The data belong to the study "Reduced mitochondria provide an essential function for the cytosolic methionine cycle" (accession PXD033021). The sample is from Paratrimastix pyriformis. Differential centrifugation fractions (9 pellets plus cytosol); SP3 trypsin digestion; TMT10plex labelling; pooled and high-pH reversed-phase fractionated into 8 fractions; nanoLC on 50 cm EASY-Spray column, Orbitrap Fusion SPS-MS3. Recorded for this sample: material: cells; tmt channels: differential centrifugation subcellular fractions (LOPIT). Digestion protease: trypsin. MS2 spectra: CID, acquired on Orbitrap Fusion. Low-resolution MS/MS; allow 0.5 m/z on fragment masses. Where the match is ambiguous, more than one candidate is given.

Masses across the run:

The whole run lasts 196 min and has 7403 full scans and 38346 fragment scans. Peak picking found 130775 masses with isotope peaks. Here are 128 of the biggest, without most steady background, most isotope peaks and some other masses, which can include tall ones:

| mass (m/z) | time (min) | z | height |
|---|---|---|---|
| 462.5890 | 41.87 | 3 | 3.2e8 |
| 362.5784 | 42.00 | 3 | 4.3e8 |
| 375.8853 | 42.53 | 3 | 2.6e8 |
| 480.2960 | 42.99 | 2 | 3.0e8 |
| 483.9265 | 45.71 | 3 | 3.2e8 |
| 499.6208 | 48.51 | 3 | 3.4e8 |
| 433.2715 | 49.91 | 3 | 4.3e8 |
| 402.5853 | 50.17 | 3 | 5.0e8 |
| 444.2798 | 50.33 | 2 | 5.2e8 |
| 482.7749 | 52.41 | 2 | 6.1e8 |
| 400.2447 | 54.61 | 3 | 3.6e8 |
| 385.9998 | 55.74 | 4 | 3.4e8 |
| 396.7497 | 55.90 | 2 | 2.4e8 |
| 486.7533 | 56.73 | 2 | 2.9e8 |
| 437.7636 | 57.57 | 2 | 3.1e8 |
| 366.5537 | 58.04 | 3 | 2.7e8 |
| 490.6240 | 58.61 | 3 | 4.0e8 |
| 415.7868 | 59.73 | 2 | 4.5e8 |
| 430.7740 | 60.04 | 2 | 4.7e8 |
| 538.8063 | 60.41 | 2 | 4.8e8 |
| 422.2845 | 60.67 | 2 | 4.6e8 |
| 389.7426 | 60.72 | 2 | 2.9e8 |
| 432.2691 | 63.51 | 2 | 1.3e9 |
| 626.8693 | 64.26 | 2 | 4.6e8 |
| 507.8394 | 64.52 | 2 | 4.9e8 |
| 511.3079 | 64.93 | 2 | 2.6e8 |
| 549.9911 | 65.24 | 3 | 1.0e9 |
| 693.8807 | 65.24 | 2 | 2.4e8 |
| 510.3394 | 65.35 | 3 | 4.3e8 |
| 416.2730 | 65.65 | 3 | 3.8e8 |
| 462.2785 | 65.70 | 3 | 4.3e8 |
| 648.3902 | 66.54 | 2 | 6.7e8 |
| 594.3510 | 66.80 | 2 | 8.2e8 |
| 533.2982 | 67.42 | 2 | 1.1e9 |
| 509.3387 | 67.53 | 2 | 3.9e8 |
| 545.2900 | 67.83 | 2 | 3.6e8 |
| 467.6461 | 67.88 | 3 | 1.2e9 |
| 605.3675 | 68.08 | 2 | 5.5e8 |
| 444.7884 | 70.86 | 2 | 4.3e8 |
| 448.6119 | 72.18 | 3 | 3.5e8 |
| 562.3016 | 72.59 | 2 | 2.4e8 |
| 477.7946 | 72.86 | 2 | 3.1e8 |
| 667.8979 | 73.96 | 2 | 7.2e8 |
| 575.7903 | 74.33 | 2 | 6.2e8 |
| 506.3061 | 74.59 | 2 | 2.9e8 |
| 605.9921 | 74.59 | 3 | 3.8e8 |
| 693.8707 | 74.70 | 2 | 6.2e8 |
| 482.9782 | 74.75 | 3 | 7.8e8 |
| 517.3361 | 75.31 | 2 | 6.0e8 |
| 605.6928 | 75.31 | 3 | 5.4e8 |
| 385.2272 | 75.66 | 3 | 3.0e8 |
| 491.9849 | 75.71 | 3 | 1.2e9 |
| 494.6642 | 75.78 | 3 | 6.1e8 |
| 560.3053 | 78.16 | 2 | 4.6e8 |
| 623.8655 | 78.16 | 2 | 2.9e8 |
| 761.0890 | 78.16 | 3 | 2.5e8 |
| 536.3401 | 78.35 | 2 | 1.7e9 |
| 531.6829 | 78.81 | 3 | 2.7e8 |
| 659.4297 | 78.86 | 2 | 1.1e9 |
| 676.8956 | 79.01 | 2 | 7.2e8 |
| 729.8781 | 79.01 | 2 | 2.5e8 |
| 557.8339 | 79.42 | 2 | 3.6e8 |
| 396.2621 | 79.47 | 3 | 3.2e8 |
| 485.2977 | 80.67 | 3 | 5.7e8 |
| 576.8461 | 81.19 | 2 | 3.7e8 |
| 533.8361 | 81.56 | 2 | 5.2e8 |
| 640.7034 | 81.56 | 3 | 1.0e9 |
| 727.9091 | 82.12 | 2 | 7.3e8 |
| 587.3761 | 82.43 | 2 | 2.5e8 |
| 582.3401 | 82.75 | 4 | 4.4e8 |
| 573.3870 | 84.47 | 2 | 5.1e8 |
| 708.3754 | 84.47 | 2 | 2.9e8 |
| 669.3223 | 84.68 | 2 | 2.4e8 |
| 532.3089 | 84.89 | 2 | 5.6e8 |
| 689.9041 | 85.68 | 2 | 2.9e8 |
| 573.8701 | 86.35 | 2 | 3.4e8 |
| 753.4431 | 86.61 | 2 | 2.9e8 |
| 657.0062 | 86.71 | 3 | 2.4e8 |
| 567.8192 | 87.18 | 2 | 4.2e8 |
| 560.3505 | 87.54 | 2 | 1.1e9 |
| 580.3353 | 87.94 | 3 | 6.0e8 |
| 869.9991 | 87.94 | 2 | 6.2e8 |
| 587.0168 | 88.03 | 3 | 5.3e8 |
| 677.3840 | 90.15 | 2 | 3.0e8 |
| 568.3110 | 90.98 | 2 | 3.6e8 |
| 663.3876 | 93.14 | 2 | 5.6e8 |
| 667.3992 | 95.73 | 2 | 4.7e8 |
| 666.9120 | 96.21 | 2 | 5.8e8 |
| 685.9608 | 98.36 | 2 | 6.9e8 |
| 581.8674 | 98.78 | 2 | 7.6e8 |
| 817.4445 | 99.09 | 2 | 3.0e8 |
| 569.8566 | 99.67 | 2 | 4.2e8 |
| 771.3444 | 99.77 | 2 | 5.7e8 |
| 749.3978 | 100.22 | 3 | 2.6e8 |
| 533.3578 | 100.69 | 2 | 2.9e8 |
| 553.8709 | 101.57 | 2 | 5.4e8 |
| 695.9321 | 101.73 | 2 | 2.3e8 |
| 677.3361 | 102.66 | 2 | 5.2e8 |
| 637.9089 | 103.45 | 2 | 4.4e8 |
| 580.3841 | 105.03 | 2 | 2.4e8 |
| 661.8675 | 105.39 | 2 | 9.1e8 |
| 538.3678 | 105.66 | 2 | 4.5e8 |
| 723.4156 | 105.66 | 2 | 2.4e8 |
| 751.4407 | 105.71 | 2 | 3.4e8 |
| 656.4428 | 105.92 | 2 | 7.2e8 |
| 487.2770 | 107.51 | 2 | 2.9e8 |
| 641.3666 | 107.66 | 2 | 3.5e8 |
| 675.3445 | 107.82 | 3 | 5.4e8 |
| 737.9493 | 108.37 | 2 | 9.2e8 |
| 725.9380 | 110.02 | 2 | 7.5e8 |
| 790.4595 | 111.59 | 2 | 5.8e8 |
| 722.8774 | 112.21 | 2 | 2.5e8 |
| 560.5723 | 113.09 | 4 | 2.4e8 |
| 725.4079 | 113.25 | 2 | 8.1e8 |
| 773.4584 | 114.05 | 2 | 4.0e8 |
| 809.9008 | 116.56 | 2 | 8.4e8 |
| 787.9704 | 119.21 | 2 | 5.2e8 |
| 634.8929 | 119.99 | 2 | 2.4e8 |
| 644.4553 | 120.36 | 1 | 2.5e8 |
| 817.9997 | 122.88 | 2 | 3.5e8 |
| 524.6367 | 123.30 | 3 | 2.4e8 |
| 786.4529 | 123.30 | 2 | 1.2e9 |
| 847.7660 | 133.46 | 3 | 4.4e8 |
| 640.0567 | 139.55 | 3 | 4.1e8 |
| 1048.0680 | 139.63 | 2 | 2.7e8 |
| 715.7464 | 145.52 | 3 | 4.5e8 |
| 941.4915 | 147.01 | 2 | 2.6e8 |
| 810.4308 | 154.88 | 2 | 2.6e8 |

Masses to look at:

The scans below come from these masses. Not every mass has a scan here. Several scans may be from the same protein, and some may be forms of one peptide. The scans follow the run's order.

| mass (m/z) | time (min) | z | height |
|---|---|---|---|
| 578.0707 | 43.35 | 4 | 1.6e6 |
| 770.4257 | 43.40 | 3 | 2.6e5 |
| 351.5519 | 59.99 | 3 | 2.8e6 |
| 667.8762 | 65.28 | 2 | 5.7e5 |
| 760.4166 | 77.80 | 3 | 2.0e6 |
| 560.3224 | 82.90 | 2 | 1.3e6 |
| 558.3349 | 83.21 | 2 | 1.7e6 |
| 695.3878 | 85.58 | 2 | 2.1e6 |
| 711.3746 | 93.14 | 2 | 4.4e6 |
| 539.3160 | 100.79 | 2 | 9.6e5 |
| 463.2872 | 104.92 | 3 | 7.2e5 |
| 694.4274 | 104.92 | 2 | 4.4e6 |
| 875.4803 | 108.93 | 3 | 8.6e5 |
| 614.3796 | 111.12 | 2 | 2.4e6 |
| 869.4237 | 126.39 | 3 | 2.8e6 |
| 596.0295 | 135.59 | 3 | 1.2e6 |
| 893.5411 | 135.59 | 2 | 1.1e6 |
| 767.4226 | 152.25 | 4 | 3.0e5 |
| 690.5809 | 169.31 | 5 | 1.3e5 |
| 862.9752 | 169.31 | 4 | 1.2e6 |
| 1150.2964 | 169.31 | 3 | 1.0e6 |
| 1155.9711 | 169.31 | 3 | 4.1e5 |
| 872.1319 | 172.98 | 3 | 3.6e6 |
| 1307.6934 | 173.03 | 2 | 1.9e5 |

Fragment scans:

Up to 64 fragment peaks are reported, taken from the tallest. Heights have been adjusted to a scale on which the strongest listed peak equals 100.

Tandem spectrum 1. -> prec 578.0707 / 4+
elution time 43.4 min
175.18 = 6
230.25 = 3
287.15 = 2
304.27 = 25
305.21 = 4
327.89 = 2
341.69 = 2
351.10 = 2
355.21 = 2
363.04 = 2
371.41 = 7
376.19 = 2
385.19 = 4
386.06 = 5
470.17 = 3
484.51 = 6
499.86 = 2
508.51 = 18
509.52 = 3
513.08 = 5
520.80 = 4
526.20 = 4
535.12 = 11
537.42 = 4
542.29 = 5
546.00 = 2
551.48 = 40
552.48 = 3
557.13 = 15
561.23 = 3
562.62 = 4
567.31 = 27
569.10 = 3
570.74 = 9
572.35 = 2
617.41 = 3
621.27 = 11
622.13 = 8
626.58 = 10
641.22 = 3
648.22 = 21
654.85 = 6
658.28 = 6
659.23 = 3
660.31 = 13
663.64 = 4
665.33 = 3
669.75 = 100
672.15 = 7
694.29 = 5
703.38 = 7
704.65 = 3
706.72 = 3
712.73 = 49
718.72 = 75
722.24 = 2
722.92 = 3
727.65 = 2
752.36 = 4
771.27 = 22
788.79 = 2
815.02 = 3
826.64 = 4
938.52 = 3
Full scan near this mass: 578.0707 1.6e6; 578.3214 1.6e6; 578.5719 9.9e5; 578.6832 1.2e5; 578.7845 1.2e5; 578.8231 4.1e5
Peak labels: y1 +R 175.18 | y2 +E 304.27 | y4 +QE 561.23 | y5 +P 658.28 | y8++ +PEK(+229.16) 621.27 | y9++ +T 672.15 | y11++ +PT 771.27 | b8++ 535.12 | b10++ +PE 648.22 | b11++ +K(+229.16) 826.64 | b11+++ 551.48 | b13+++ +PQ 626.58 | b14+++ +E 669.75 | b15+++ +E 712.73 | y6++ or y11-H2O+++ 508.51 | y5 iso1 659.23
Top hit: (+229.16)-RPAQSPTTPEK(+229.16)PQEER - 0.99

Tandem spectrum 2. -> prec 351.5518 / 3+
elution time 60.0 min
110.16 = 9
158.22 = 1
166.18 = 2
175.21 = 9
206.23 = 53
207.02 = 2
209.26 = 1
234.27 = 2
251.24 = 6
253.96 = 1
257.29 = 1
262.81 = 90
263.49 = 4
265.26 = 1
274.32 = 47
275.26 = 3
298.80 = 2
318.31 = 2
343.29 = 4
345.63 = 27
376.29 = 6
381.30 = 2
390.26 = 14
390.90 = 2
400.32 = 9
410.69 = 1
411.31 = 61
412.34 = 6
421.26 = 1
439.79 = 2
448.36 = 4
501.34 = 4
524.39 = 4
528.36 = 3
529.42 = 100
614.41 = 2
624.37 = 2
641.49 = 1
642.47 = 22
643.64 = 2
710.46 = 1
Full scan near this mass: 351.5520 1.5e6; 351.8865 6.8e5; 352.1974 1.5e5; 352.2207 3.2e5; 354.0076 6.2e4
Peak labels: y1 +R 175.21 | y2 +V 274.32 | y3 +H 411.31 | y3++ 206.23 | y4 +I 524.39 | y4++ 262.81 | y6 +GE 710.46 | b1 +(+229.16)-L 343.29 | b2 +G 400.32 | b3 +E 529.42 | b4 +I 642.47 | b5++ +H 390.26 | b6++ +V 439.79 | y5-H2O++ 318.31 | a3 501.34 | precursor-H2O+++ 345.63 | immonium H 110.16 | y3 iso1 412.34 | b4 iso1 643.64
Top hit: (+229.16)-LGEIHVR - 0.99

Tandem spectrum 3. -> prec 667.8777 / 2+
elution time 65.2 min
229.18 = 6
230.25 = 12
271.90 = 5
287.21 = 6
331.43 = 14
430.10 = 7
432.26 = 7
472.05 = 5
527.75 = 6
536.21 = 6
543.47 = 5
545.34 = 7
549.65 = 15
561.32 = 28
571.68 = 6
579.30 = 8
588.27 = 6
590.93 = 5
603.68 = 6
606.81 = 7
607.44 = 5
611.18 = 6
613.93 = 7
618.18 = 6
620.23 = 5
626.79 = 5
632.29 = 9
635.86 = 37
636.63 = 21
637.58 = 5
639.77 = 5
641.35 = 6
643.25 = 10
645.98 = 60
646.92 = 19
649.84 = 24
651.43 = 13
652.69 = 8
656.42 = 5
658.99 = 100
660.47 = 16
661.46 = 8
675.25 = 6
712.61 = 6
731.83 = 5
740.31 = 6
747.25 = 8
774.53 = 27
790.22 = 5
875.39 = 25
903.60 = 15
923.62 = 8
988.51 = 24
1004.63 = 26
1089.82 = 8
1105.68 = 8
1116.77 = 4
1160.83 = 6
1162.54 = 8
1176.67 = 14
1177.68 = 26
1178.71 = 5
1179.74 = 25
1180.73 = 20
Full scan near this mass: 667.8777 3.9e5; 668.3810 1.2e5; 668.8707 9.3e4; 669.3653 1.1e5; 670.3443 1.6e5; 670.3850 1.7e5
Peak labels: y7 774.53 | y8 +E 903.60 | y9 +T 1004.63 | b1 +(+229.16)-T 331.43 | b2 +T 432.26 | b3 +E 561.32 | b4 +V 660.47 | b7 +SQL 988.51 | b8 +T 1089.82 | b9 +A 1160.83 | y2-NH3 229.18 | b3-H2O 543.47 | precursor-H2O++ 658.99 | b4 iso1 661.46
Top hit: (+229.16)-TTEVSQLTAR - 0.99

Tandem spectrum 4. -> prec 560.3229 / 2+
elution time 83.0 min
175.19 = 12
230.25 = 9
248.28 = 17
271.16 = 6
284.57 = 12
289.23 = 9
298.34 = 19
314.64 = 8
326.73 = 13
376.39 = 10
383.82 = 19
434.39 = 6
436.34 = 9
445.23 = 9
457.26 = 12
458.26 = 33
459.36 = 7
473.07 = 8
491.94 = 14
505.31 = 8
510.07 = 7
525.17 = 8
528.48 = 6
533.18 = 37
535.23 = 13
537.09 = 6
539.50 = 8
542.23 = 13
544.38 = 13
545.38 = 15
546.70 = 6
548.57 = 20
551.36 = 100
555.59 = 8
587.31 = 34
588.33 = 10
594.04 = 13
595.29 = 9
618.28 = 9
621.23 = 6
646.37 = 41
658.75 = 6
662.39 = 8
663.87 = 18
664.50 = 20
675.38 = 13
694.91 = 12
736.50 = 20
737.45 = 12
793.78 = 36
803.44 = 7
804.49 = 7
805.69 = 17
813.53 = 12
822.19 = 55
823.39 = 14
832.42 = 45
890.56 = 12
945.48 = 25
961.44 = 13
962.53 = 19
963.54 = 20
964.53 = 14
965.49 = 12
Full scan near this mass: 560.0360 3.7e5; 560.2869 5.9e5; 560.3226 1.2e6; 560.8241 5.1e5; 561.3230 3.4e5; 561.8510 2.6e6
Peak labels: y1 +R 175.19 | y4 +IWL 587.31 | y6 +SE 803.44 | b3 +(+229.16)-SSE 533.18 | b4 +I 646.37 | b5 +W 832.42 | b6 +L 945.48 | y2-NH3 271.16 | y3-NH3 457.26 | a1 289.23 | a3 505.31 | a4 618.28 | a5 804.49 | precursor-H2O++ 551.36 | y4 iso1 588.33
Top hit: (+229.16)-SSEIWLR - 0.75 or other - 0.25

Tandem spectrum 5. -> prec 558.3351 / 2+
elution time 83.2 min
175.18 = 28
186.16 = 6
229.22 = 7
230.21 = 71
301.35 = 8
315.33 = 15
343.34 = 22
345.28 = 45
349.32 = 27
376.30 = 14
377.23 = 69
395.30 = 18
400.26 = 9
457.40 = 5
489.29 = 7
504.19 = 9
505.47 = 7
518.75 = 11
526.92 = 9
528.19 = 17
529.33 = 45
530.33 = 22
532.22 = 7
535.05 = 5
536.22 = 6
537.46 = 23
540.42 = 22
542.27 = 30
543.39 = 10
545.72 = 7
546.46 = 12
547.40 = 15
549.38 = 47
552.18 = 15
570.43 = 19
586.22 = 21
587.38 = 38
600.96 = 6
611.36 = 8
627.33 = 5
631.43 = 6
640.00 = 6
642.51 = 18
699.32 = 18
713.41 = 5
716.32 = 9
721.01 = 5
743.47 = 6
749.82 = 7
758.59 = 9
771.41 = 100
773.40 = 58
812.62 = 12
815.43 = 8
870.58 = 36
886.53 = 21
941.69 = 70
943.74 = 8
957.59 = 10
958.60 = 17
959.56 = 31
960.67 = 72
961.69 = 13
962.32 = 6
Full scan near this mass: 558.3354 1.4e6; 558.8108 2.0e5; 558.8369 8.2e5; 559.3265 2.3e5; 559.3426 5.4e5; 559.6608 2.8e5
Peak labels: y1 +R 175.18 | y3 +VA 345.28 | y5 +LE 587.38 | y6 +E 716.32 | y7 +G 773.40 | b1 +(+229.16)-I 343.34 | b2 +G 400.26 | b3 +E 529.33 | b4 +L 642.51 | b5 +E 771.41 | b6 +V 870.58 | b7 +A 941.69 | y2-NH3 229.22 | y4-NH3 457.40 | a1 315.33 | a5 743.47 | precursor-H2O++ 549.38
Top hit: (+229.16)-IGELEVAR - 0.99

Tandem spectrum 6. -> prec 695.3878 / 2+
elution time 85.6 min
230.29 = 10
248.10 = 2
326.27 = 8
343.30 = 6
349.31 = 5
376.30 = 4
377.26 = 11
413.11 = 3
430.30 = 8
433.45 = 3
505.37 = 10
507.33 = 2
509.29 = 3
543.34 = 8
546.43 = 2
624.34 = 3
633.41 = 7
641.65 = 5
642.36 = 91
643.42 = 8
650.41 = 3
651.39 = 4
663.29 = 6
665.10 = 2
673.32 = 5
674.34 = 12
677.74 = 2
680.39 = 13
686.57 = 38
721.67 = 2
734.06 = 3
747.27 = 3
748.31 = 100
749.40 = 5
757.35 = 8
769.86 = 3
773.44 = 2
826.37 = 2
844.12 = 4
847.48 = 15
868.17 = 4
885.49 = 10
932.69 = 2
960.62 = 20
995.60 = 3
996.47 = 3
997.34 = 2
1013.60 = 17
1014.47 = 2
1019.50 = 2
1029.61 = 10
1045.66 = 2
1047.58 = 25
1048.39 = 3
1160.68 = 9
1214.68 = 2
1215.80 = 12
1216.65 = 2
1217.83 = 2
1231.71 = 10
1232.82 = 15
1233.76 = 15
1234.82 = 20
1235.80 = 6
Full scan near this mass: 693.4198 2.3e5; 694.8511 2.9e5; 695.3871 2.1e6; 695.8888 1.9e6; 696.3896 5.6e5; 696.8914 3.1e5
Peak labels: y3 +PAR 343.30 | y4 +S 430.30 | y5 +L 543.34 | y6 +V 642.36 | y7 +D 757.35 | y8 +Q 885.49 | y9 +Q 1013.60 | y9++ 507.33 | b1 +(+229.16)-F 377.26 | b2 +Q 505.37 | b3 +Q 633.41 | b4 +D 748.31 | b5 +V 847.48 | b6 +L 960.62 | b7 +S 1047.58 | b9 +PA 1215.80 | y3-NH3 326.27 | y6-H2O 624.34 | y9-H2O 995.60 | y9-NH3 996.47 | b7-H2O 1029.61 | a1 349.31 | precursor-H2O++ 686.57 | y6 iso1 643.42 | b4 iso1 749.40 | y9-NH3 iso1 997.34 | y9 iso1 1014.47 | b7 iso1 1048.39 | b9 iso1 1216.65
Top hit: (+229.16)-FQQDVLSPAR - 0.99

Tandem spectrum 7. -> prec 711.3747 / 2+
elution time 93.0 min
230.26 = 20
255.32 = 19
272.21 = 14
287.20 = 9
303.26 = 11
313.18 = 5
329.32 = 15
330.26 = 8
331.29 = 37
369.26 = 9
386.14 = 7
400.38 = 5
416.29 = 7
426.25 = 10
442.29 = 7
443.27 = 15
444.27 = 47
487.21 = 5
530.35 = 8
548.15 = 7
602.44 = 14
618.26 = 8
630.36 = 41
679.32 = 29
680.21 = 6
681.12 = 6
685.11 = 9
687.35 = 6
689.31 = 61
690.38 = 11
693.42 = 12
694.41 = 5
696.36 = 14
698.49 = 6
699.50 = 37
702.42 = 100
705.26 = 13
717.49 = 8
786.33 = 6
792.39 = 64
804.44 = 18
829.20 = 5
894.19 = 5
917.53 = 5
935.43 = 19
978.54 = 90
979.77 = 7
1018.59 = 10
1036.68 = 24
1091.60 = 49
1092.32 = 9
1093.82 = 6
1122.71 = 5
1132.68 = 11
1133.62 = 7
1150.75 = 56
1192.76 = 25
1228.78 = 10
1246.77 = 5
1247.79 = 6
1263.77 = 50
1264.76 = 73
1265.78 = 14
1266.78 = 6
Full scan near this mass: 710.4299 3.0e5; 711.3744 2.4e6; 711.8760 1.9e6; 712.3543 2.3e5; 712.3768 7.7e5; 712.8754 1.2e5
Peak labels: y2 +PR 272.21 | y3 +N 386.14 | y4 +T 487.21 | y5 +M 618.26 | y6 +S 705.26 | y7 +S 792.39 | y8 +W 978.54 | y9 +L 1091.60 | b1 +(+229.16)-T 331.29 | b2 +L 444.27 | b3 +W 630.36 | b4 +S 717.49 | b5 +S 804.44 | b6 +M 935.43 | b7 +T 1036.68 | b8 +N 1150.75 | b9 +P 1247.79 | y2-NH3 255.32 | y3-NH3 369.26 | y6-H2O 687.35 | b2-H2O 426.25 | b4-H2O 699.50 | b5-H2O 786.33 | b6-H2O 917.53 | b7-H2O 1018.59 | b8-H2O 1132.68 | a1 303.26 | a2 416.29 | a3 602.44 | a8 1122.71 | precursor-H2O++ 702.42
Top hit: (+229.16)-TLWSSMTNPR - 0.99

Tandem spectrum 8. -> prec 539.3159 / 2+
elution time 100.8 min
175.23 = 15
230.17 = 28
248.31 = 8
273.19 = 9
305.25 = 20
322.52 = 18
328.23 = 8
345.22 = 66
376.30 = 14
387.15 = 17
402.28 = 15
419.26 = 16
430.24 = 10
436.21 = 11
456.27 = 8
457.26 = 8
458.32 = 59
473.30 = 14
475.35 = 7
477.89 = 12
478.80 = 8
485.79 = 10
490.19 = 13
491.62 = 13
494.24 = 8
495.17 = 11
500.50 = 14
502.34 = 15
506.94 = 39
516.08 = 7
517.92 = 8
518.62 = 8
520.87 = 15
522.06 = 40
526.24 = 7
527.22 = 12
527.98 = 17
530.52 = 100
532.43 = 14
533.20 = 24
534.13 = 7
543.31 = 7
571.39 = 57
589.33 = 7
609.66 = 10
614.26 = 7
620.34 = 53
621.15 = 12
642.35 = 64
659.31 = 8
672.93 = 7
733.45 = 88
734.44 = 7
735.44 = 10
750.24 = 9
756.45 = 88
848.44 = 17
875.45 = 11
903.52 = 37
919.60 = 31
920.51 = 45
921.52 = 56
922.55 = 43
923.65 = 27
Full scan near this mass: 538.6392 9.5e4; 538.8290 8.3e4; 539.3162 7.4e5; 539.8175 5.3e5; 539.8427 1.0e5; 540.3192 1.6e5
Peak labels: y1 +R 175.23 | y3 +NF 436.21 | y5 +LA 620.34 | y6 +L 733.45 | b1 +(+229.16)-D 345.22 | b2 +L 458.32 | b3 +L 571.39 | b4 +A 642.35 | b5 +N 756.45 | b6 +F 903.52 | y3-NH3 419.26 | a2 430.24 | a3 543.31 | precursor-H2O++ 530.52 | y5 iso1 621.15 | y6 iso1 734.44
Top hit: (+229.16)-DLLANFR - 0.99

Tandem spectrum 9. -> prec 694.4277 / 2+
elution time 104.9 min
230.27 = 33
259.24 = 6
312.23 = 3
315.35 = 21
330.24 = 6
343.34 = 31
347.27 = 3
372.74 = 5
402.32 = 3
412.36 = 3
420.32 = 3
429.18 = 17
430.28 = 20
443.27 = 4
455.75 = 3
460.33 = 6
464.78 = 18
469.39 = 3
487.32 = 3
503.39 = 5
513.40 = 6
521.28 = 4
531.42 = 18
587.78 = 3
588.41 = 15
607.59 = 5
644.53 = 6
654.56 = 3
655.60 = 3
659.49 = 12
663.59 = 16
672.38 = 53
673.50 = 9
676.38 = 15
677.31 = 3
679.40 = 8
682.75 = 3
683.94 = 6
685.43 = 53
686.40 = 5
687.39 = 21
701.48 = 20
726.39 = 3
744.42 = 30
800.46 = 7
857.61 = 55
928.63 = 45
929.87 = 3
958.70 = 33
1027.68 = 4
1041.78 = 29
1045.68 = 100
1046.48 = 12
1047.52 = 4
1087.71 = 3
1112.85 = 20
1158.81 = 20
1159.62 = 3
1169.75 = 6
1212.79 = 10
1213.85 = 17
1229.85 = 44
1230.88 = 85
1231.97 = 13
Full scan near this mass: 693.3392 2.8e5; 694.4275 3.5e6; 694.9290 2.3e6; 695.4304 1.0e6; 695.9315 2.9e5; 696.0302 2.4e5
Peak labels: y3 +ATR 347.27 | y4 +L 460.33 | y6 +LA 644.53 | y7 +G 701.48 | y9 +GV 857.61 | y10 +T 958.70 | y11 +S 1045.68 | b1 +(+229.16)-L 343.34 | b2 +S 430.28 | b4 +TG 588.41 | b5 +V 687.39 | b6 +G 744.42 | b8 +LA 928.63 | b9 +L 1041.78 | b10 +A 1112.85 | b11 +T 1213.85 | y2-NH3 259.24 | y3-NH3 330.24 | y4-NH3 443.27 | y11-H2O 1027.68 | b2-H2O 412.36 | a1 315.35 | a2 402.32 | a3 503.39 | a5 659.49 | y5 or b3 531.42 | precursor-H2O++ 685.43
Top hit: (+229.16)-LSTGVGLALATR - 0.99

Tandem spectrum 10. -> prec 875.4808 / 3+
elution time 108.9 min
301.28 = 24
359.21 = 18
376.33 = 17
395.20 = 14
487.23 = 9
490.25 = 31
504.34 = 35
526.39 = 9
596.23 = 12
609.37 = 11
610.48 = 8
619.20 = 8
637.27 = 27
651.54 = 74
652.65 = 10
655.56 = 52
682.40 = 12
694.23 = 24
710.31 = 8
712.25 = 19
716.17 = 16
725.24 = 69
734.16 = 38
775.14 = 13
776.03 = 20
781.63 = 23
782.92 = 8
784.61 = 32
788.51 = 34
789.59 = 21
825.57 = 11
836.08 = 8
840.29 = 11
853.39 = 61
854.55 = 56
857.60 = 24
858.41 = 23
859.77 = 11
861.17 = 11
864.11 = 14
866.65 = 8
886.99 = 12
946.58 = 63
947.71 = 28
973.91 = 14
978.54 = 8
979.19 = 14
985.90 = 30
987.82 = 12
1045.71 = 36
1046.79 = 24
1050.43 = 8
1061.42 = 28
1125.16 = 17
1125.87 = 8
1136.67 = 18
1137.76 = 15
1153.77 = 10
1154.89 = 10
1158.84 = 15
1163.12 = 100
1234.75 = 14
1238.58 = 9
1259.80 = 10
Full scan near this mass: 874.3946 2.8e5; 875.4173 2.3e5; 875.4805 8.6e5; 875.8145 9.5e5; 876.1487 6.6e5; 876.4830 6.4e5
Peak labels: y1 +K(+229.16) 376.33 | y2 +Q 504.34 | y3 +F 651.54 | y4 +H 788.51 | y6 +AS 946.58 | y7 +V 1045.71 | y8 +L 1158.84 | y9 +T 1259.80 | y13++ 886.99 | y15++ +PT 985.90 | y16++ +E 1050.43 | b1 +(+229.16)-A 301.28 | b3 +PQ 526.39 | b4 +E 655.56 | b6 +PT 853.39 | b8 +PW 1136.67 | b11++ +TQT 734.16 | b13++ +LV 840.29 | b16++ +ASH 987.82 | b17++ +F 1061.42 | b18++ +Q 1125.16 | y1-NH3 359.21 | y5-H2O 857.60 | b11-H2O++ 725.24 | b12-H2O++ 781.63 | b14-H2O++ 866.65 | b16-H2O++ 978.54 | a6 825.57 | y3 iso1 652.65 | y4 iso1 789.59 | y6 iso1 947.71 | y7 iso1 1046.79 | b8 iso1 1137.76
Top hit: (+229.16)-APQEPTPWTQTLVASHFQK(+229.16) - 0.99

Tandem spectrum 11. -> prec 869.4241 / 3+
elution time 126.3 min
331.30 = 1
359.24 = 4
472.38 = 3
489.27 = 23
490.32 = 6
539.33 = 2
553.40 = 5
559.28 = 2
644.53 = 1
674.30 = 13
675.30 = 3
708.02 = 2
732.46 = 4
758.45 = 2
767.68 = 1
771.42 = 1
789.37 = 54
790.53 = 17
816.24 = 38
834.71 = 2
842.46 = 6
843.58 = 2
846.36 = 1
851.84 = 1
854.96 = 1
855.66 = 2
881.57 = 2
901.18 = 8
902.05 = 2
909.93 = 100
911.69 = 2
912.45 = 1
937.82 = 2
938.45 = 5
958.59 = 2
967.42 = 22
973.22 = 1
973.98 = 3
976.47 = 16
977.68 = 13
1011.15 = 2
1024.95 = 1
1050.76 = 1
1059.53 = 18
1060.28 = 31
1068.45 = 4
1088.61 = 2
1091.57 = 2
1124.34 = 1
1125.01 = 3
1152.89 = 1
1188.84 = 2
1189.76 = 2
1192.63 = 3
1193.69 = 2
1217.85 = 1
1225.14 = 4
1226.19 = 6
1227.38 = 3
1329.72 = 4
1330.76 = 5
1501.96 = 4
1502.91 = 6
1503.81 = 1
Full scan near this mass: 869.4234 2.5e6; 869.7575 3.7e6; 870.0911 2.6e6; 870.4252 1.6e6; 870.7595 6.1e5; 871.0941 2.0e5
Peak labels: y4 489.27 | y7 +AGD 732.46 | y9 +MI 976.47 | y11 +TD 1192.63 | y16++ 909.93 | y17++ +D 967.42 | y20++ +LSD 1125.01 | b1 +(+229.16)-E 359.24 | b2 +L 472.38 | b3 +S 559.28 | b4 +D 674.30 | b5 +D 789.37 | b12++ 816.24 | b13++ +M 881.57 | b14++ +I 938.45 | y16-NH3++ 901.18 | y4 iso1 490.32 | b4 iso1 675.30 | b5 iso1 790.53 | y11 iso1 1193.69
Top hit: (+229.16)-ELSDDC(+57.02)RPLVTDMIAGDWAGR - 0.99

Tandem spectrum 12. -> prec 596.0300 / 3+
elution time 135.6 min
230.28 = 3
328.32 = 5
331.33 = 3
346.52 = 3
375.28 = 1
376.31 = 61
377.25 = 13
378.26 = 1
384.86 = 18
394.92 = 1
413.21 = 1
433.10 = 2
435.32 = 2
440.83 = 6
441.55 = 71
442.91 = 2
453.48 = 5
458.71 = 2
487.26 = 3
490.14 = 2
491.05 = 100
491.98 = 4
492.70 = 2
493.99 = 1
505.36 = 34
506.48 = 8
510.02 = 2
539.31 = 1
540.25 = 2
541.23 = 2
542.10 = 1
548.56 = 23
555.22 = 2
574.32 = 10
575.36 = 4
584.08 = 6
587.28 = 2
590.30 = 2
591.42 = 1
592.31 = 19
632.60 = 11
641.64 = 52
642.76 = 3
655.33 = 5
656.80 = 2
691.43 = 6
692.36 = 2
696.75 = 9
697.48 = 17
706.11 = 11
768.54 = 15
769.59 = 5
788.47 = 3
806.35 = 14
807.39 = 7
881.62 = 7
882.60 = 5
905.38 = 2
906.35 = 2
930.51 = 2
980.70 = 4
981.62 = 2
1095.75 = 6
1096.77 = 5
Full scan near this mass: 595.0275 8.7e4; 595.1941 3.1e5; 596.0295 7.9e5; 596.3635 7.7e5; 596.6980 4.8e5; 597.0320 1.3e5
Peak labels: y1 +K(+229.16) 376.31 | y2 +E 505.36 | y3 +S 592.31 | y4 +V 691.43 | y5 +D 806.35 | y6++ +V 453.48 | b1 +(+229.16)-T 331.33 | b4 +PIN 655.33 | b5 +L 768.54 | b5++ 384.86 | b6 +L 881.62 | b6++ 441.55 | b7 +V 980.70 | b7++ 491.05 | b8 +D 1095.75 | b8++ 548.56 | b10++ +VS 641.64 | b11++ +E 706.11 | y2-H2O 487.26 | y3-H2O 574.32 | y5-H2O 788.47 | b10-H2O++ 632.60 | y1 iso1 377.25 | y2 iso1 506.48 | y4 iso1 692.36 | b5 iso1 769.59 | y5 iso1 807.39 | b6 iso1 882.60 | b7 iso1 981.62 | b8 iso1 1096.77
Top hit: (+229.16)-TPINLLVDVSEK(+229.16) - 0.99

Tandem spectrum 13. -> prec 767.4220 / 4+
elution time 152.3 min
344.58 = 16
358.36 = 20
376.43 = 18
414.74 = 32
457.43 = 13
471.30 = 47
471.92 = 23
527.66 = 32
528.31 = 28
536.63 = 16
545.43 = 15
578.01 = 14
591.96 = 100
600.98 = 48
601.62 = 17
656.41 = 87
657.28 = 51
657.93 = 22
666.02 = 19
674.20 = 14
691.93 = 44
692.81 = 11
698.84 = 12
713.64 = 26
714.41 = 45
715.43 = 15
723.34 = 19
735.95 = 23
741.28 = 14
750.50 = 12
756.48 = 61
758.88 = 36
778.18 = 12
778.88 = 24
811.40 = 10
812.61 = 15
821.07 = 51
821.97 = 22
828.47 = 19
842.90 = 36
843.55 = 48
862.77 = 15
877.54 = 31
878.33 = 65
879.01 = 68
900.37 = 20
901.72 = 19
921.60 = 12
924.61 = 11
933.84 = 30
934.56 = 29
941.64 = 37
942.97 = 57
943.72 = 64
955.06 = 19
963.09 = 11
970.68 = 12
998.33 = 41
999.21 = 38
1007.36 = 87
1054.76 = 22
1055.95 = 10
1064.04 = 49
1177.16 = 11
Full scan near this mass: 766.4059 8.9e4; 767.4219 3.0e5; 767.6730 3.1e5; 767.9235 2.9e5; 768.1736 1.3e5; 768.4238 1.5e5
Peak labels: y5 545.43 | y6 +E 674.20 | y8 +PE 900.37 | y11++ +GSR 600.98 | y15++ 842.90 | y16++ +A 878.33 | y17++ +E 942.97 | y18++ +Q 1007.36 | y19++ +L 1064.04 | b2 +(+229.16)-RA 457.43 | b5 +EEL 828.47 | b5++ 414.74 | b6 +L 941.64 | b8++ +LQ 591.96 | b10++ +EA 691.93 | b11++ +E 756.48 | b12++ +E 821.07 | b13++ +L 877.54 | b17+++ 723.34 | b5-NH3 811.40 | b6-NH3 924.61 | b4++ or a1 358.36 | b6++ or y4-NH3 471.30 | y5-NH3 or b7++ 528.31 | y14++ or y21-H2O+++ 778.88 | b7 or y19-H2O++ 1054.76
Top hit: (+229.16)-RAEELLLQEAEELIGSRPEEGLSLR - 0.99

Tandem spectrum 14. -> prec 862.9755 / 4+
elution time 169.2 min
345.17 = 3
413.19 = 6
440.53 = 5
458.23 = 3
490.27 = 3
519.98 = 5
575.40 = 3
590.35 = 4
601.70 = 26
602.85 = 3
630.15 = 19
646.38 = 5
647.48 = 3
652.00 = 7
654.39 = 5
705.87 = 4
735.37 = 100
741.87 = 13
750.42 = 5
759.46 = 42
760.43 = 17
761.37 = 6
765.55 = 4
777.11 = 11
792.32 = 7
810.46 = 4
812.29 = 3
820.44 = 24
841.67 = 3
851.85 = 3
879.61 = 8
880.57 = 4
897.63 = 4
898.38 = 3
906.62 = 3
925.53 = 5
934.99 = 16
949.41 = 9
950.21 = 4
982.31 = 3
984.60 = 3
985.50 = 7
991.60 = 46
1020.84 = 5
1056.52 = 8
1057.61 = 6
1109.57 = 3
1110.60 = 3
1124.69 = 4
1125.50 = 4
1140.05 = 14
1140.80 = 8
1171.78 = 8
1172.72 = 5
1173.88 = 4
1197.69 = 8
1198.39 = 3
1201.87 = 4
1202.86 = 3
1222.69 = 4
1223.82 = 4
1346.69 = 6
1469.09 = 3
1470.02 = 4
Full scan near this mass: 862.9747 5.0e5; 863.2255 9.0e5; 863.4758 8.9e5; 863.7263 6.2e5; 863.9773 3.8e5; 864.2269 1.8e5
Peak labels: y3 +GLR 345.17 | y4 +L 458.23 | y6 +PV 654.39 | y8 +PQ 879.61 | y11 +PPQ 1201.87 | y11++ 601.70 | y12++ +G 630.15 | y14 +PI 1469.09 | y14++ 735.37 | y16++ +GI 820.44 | y18++ +EE 949.41 | y19++ +A 984.60 | y23++ 1140.05 | b3 +(+229.16)-MVD 575.40 | b4 +A 646.38 | b5 +L 759.46 | b8 +PSL 1056.52 | b9 +D 1171.78 | b13++ 741.87 | b14++ +A 777.11 | b21++ 1124.69 | y7-NH3 765.55 | b5 iso1 760.43 | y8 iso1 880.57 | b8 iso1 1057.61 | b9 iso1 1172.72 | y11 iso1 1202.86
Top hit: (+229.16)-MVDALPSLDPAAAAEEGIPIGPPQPQPVLGLR - 0.90

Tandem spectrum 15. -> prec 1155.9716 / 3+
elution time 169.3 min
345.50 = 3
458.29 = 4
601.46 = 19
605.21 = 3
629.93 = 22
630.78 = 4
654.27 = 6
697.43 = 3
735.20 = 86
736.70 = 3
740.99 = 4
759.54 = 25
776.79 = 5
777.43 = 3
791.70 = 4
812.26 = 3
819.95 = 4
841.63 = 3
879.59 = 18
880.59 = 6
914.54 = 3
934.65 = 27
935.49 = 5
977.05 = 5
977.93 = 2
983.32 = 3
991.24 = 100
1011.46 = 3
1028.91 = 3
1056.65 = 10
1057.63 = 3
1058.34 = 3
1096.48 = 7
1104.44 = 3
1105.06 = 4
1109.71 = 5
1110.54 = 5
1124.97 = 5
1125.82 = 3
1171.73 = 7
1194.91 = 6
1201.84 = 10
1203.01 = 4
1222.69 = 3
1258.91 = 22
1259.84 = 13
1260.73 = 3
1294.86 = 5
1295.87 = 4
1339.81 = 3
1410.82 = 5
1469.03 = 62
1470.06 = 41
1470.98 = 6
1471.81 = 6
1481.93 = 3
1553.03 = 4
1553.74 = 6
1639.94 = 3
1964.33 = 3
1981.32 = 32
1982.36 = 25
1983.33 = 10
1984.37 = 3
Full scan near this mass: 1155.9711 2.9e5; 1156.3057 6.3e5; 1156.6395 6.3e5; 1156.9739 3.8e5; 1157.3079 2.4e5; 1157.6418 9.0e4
Peak labels: y4 458.29 | y8 879.59 | y11 +PPQ 1201.84 | y11++ 601.46 | y12 +G 1258.91 | y12++ 629.93 | b5 759.54 | b8 +PSL 1056.65 | b9 +D 1171.73 | b11 +PA 1339.81 | b12 +A 1410.82 | b13 +A 1481.93 | b17++ 934.65 | b18++ +I 991.24 | y8 iso1 880.59 | b8 iso1 1057.63 | y11 iso1 1203.01 | y12 iso1 1259.84
Top hit: (+229.16)-MVDALPSLDPAAAAEEGIP(+15.99)IGPPQPQPVLGLR as its M+1 isotope - 0.75 or other - 0.25

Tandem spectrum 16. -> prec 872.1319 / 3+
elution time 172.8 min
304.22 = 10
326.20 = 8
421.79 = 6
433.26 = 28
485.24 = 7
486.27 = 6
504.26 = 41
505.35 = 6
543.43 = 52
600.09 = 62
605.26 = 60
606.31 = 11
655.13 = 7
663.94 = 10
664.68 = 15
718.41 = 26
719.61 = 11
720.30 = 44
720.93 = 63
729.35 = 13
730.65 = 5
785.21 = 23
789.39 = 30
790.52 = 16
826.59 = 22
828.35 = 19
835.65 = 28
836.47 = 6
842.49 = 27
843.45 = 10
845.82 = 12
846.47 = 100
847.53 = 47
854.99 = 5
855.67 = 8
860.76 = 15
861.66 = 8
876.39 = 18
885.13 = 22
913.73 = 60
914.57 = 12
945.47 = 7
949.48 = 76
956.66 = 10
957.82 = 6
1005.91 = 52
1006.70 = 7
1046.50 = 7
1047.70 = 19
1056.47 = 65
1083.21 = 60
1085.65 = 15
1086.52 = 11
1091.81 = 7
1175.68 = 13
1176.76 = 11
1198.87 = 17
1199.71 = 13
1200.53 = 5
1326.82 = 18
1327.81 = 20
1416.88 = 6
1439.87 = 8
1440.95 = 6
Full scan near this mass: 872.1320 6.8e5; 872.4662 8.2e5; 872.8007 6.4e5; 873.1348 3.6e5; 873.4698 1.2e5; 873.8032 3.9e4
Peak labels: y2 +ER 304.22 | y3 +E 433.26 | y4 +A 504.26 | y5 +T 605.26 | y6 +L 718.41 | y7 +A 789.39 | y8 +G 846.47 | y9 +V 945.47 | y10 +T 1046.50 | y11 +E 1175.68 | y13 +QI 1416.88 | b5 729.35 | b6 +L 842.49 | b6++ 421.79 | b7 +N 956.66 | b8 +E 1085.65 | b8++ 543.43 | b9++ +L 600.09 | b10 +Q 1326.82 | b10++ 663.94 | b11 +I 1439.87 | b11++ 720.30 | b12++ +E 785.21 | b13++ +T 835.65 | b14++ +V 885.13 | b15++ +G 913.73 | b16++ +A 949.48 | b17++ +L 1005.91 | b18++ +T 1056.47 | b19++ +A 1091.81 | y8-H2O 828.35 | b13-H2O++ 826.59 | y4 iso1 505.35 | y5 iso1 606.31 | y7 iso1 790.52 | b6 iso1 843.45 | y8 iso1 847.53 | b7 iso1 957.82 | b8 iso1 1086.52 | y11 iso1 1176.76 | b11 iso1 1440.95
Top hit: (+229.16)-EAADILNELQIETVGALTAEER - 0.99

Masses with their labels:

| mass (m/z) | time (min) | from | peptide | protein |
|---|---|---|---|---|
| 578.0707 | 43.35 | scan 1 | (+229.16)-RPAQSPTTPEK(+229.16)PQEER | Zinc finger protein (A0ABQ8UVP6) |
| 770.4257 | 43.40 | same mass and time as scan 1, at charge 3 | (+229.16)-RPAQSPTTPEK(+229.16)PQEER | Zinc finger protein (A0ABQ8UVP6) |
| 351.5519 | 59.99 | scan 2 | (+229.16)-LGEIHVR | Sam50 (M4QSX0) |
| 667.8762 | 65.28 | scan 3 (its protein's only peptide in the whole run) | (+229.16)-TTEVSQLTAR | Uncharacterized protein (A0ABQ8USG2) (rests on one peptide) |
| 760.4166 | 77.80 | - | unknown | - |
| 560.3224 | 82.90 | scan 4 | (+229.16)-SSEIWLR (uncertain) | Zinc finger protein (A0ABQ8UVP6), if the peptide is right |
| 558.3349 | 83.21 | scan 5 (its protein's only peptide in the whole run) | (+229.16)-IGELEVAR | Cleavage and polyadenylation specificity factor subunit 2 (A0ABQ8UDB7) (rests on one peptide) |
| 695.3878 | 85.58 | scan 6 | (+229.16)-FQQDVLSPAR | Zinc finger protein (A0ABQ8UVP6) |
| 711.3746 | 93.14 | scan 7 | (+229.16)-TLWSSMTNPR | Sam50 (M4QSX0) |
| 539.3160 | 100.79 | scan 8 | (+229.16)-DLLANFR | Zinc finger protein (A0ABQ8UVP6) |
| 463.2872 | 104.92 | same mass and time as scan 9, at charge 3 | (+229.16)-LSTGVGLALATR | Sam50 (M4QSX0) |
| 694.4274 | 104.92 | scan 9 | (+229.16)-LSTGVGLALATR | Sam50 (M4QSX0) |
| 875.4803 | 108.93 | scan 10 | (+229.16)-APQEPTPWTQTLVASHFQK(+229.16) | Carboxylesterase family protein (A0ABQ8U7Z7) |
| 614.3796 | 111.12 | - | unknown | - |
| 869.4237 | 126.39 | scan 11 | (+229.16)-ELSDDC(+57.02)RPLVTDMIAGDWAGR | Carboxylesterase family protein (A0ABQ8U7Z7) |
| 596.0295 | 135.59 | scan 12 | (+229.16)-TPINLLVDVSEK(+229.16) | Sam50 (M4QSX0) |
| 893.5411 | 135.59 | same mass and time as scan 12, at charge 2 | (+229.16)-TPINLLVDVSEK(+229.16) | Sam50 (M4QSX0) |
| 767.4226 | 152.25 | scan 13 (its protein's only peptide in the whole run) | (+229.16)-RAEELLLQEAEELIGSRPEEGLSLR | Uncharacterized protein (A0ABQ8V1E3) (rests on one peptide) |
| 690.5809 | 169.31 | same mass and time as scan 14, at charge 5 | (+229.16)-MVDALPSLDPAAAAEEGIPIGPPQPQPVLGLR | Sam50 (M4QSX0) |
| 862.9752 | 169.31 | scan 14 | (+229.16)-MVDALPSLDPAAAAEEGIPIGPPQPQPVLGLR | Sam50 (M4QSX0) |
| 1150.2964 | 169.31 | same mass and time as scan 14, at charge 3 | (+229.16)-MVDALPSLDPAAAAEEGIPIGPPQPQPVLGLR | Sam50 (M4QSX0) |
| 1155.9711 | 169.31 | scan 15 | (+229.16)-MVDALPSLDPAAAAEEGIP(+15.99)IGPPQPQPVLGLR as its M+1 isotope (uncertain) | Sam50 (M4QSX0), if the peptide is right |
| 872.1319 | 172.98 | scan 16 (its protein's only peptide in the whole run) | (+229.16)-EAADILNELQIETVGALTAEER | 26S proteasome non-ATPase regulatory subunit 12 (A0ABQ8U633) (rests on one peptide) |
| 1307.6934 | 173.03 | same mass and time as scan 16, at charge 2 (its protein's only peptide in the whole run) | (+229.16)-EAADILNELQIETVGALTAEER | 26S proteasome non-ATPase regulatory subunit 12 (A0ABQ8U633) (rests on one peptide) |

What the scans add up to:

- Scans 1, 6 and 8: 3 peptides of Zinc finger protein (PAPYR_435, A0ABQ8UVP6). These scans cover residues 155-170, 412-421 and 890-896 of its 1076 residues. Scan 4 may belong here too.
- Scans 2, 7, 9, 12 and 14: 5 peptides of Sam50 (M4QSX0). These scans cover residues 87-98, 234-275 and 478-496 of its 513 residues. Scan 15 may belong here too.
- Scans 10 and 11: 2 peptides of Carboxylesterase family protein (PAPYR_9605, A0ABQ8U7Z7). These scans cover residues 105-123 and 544-564 of its 709 residues.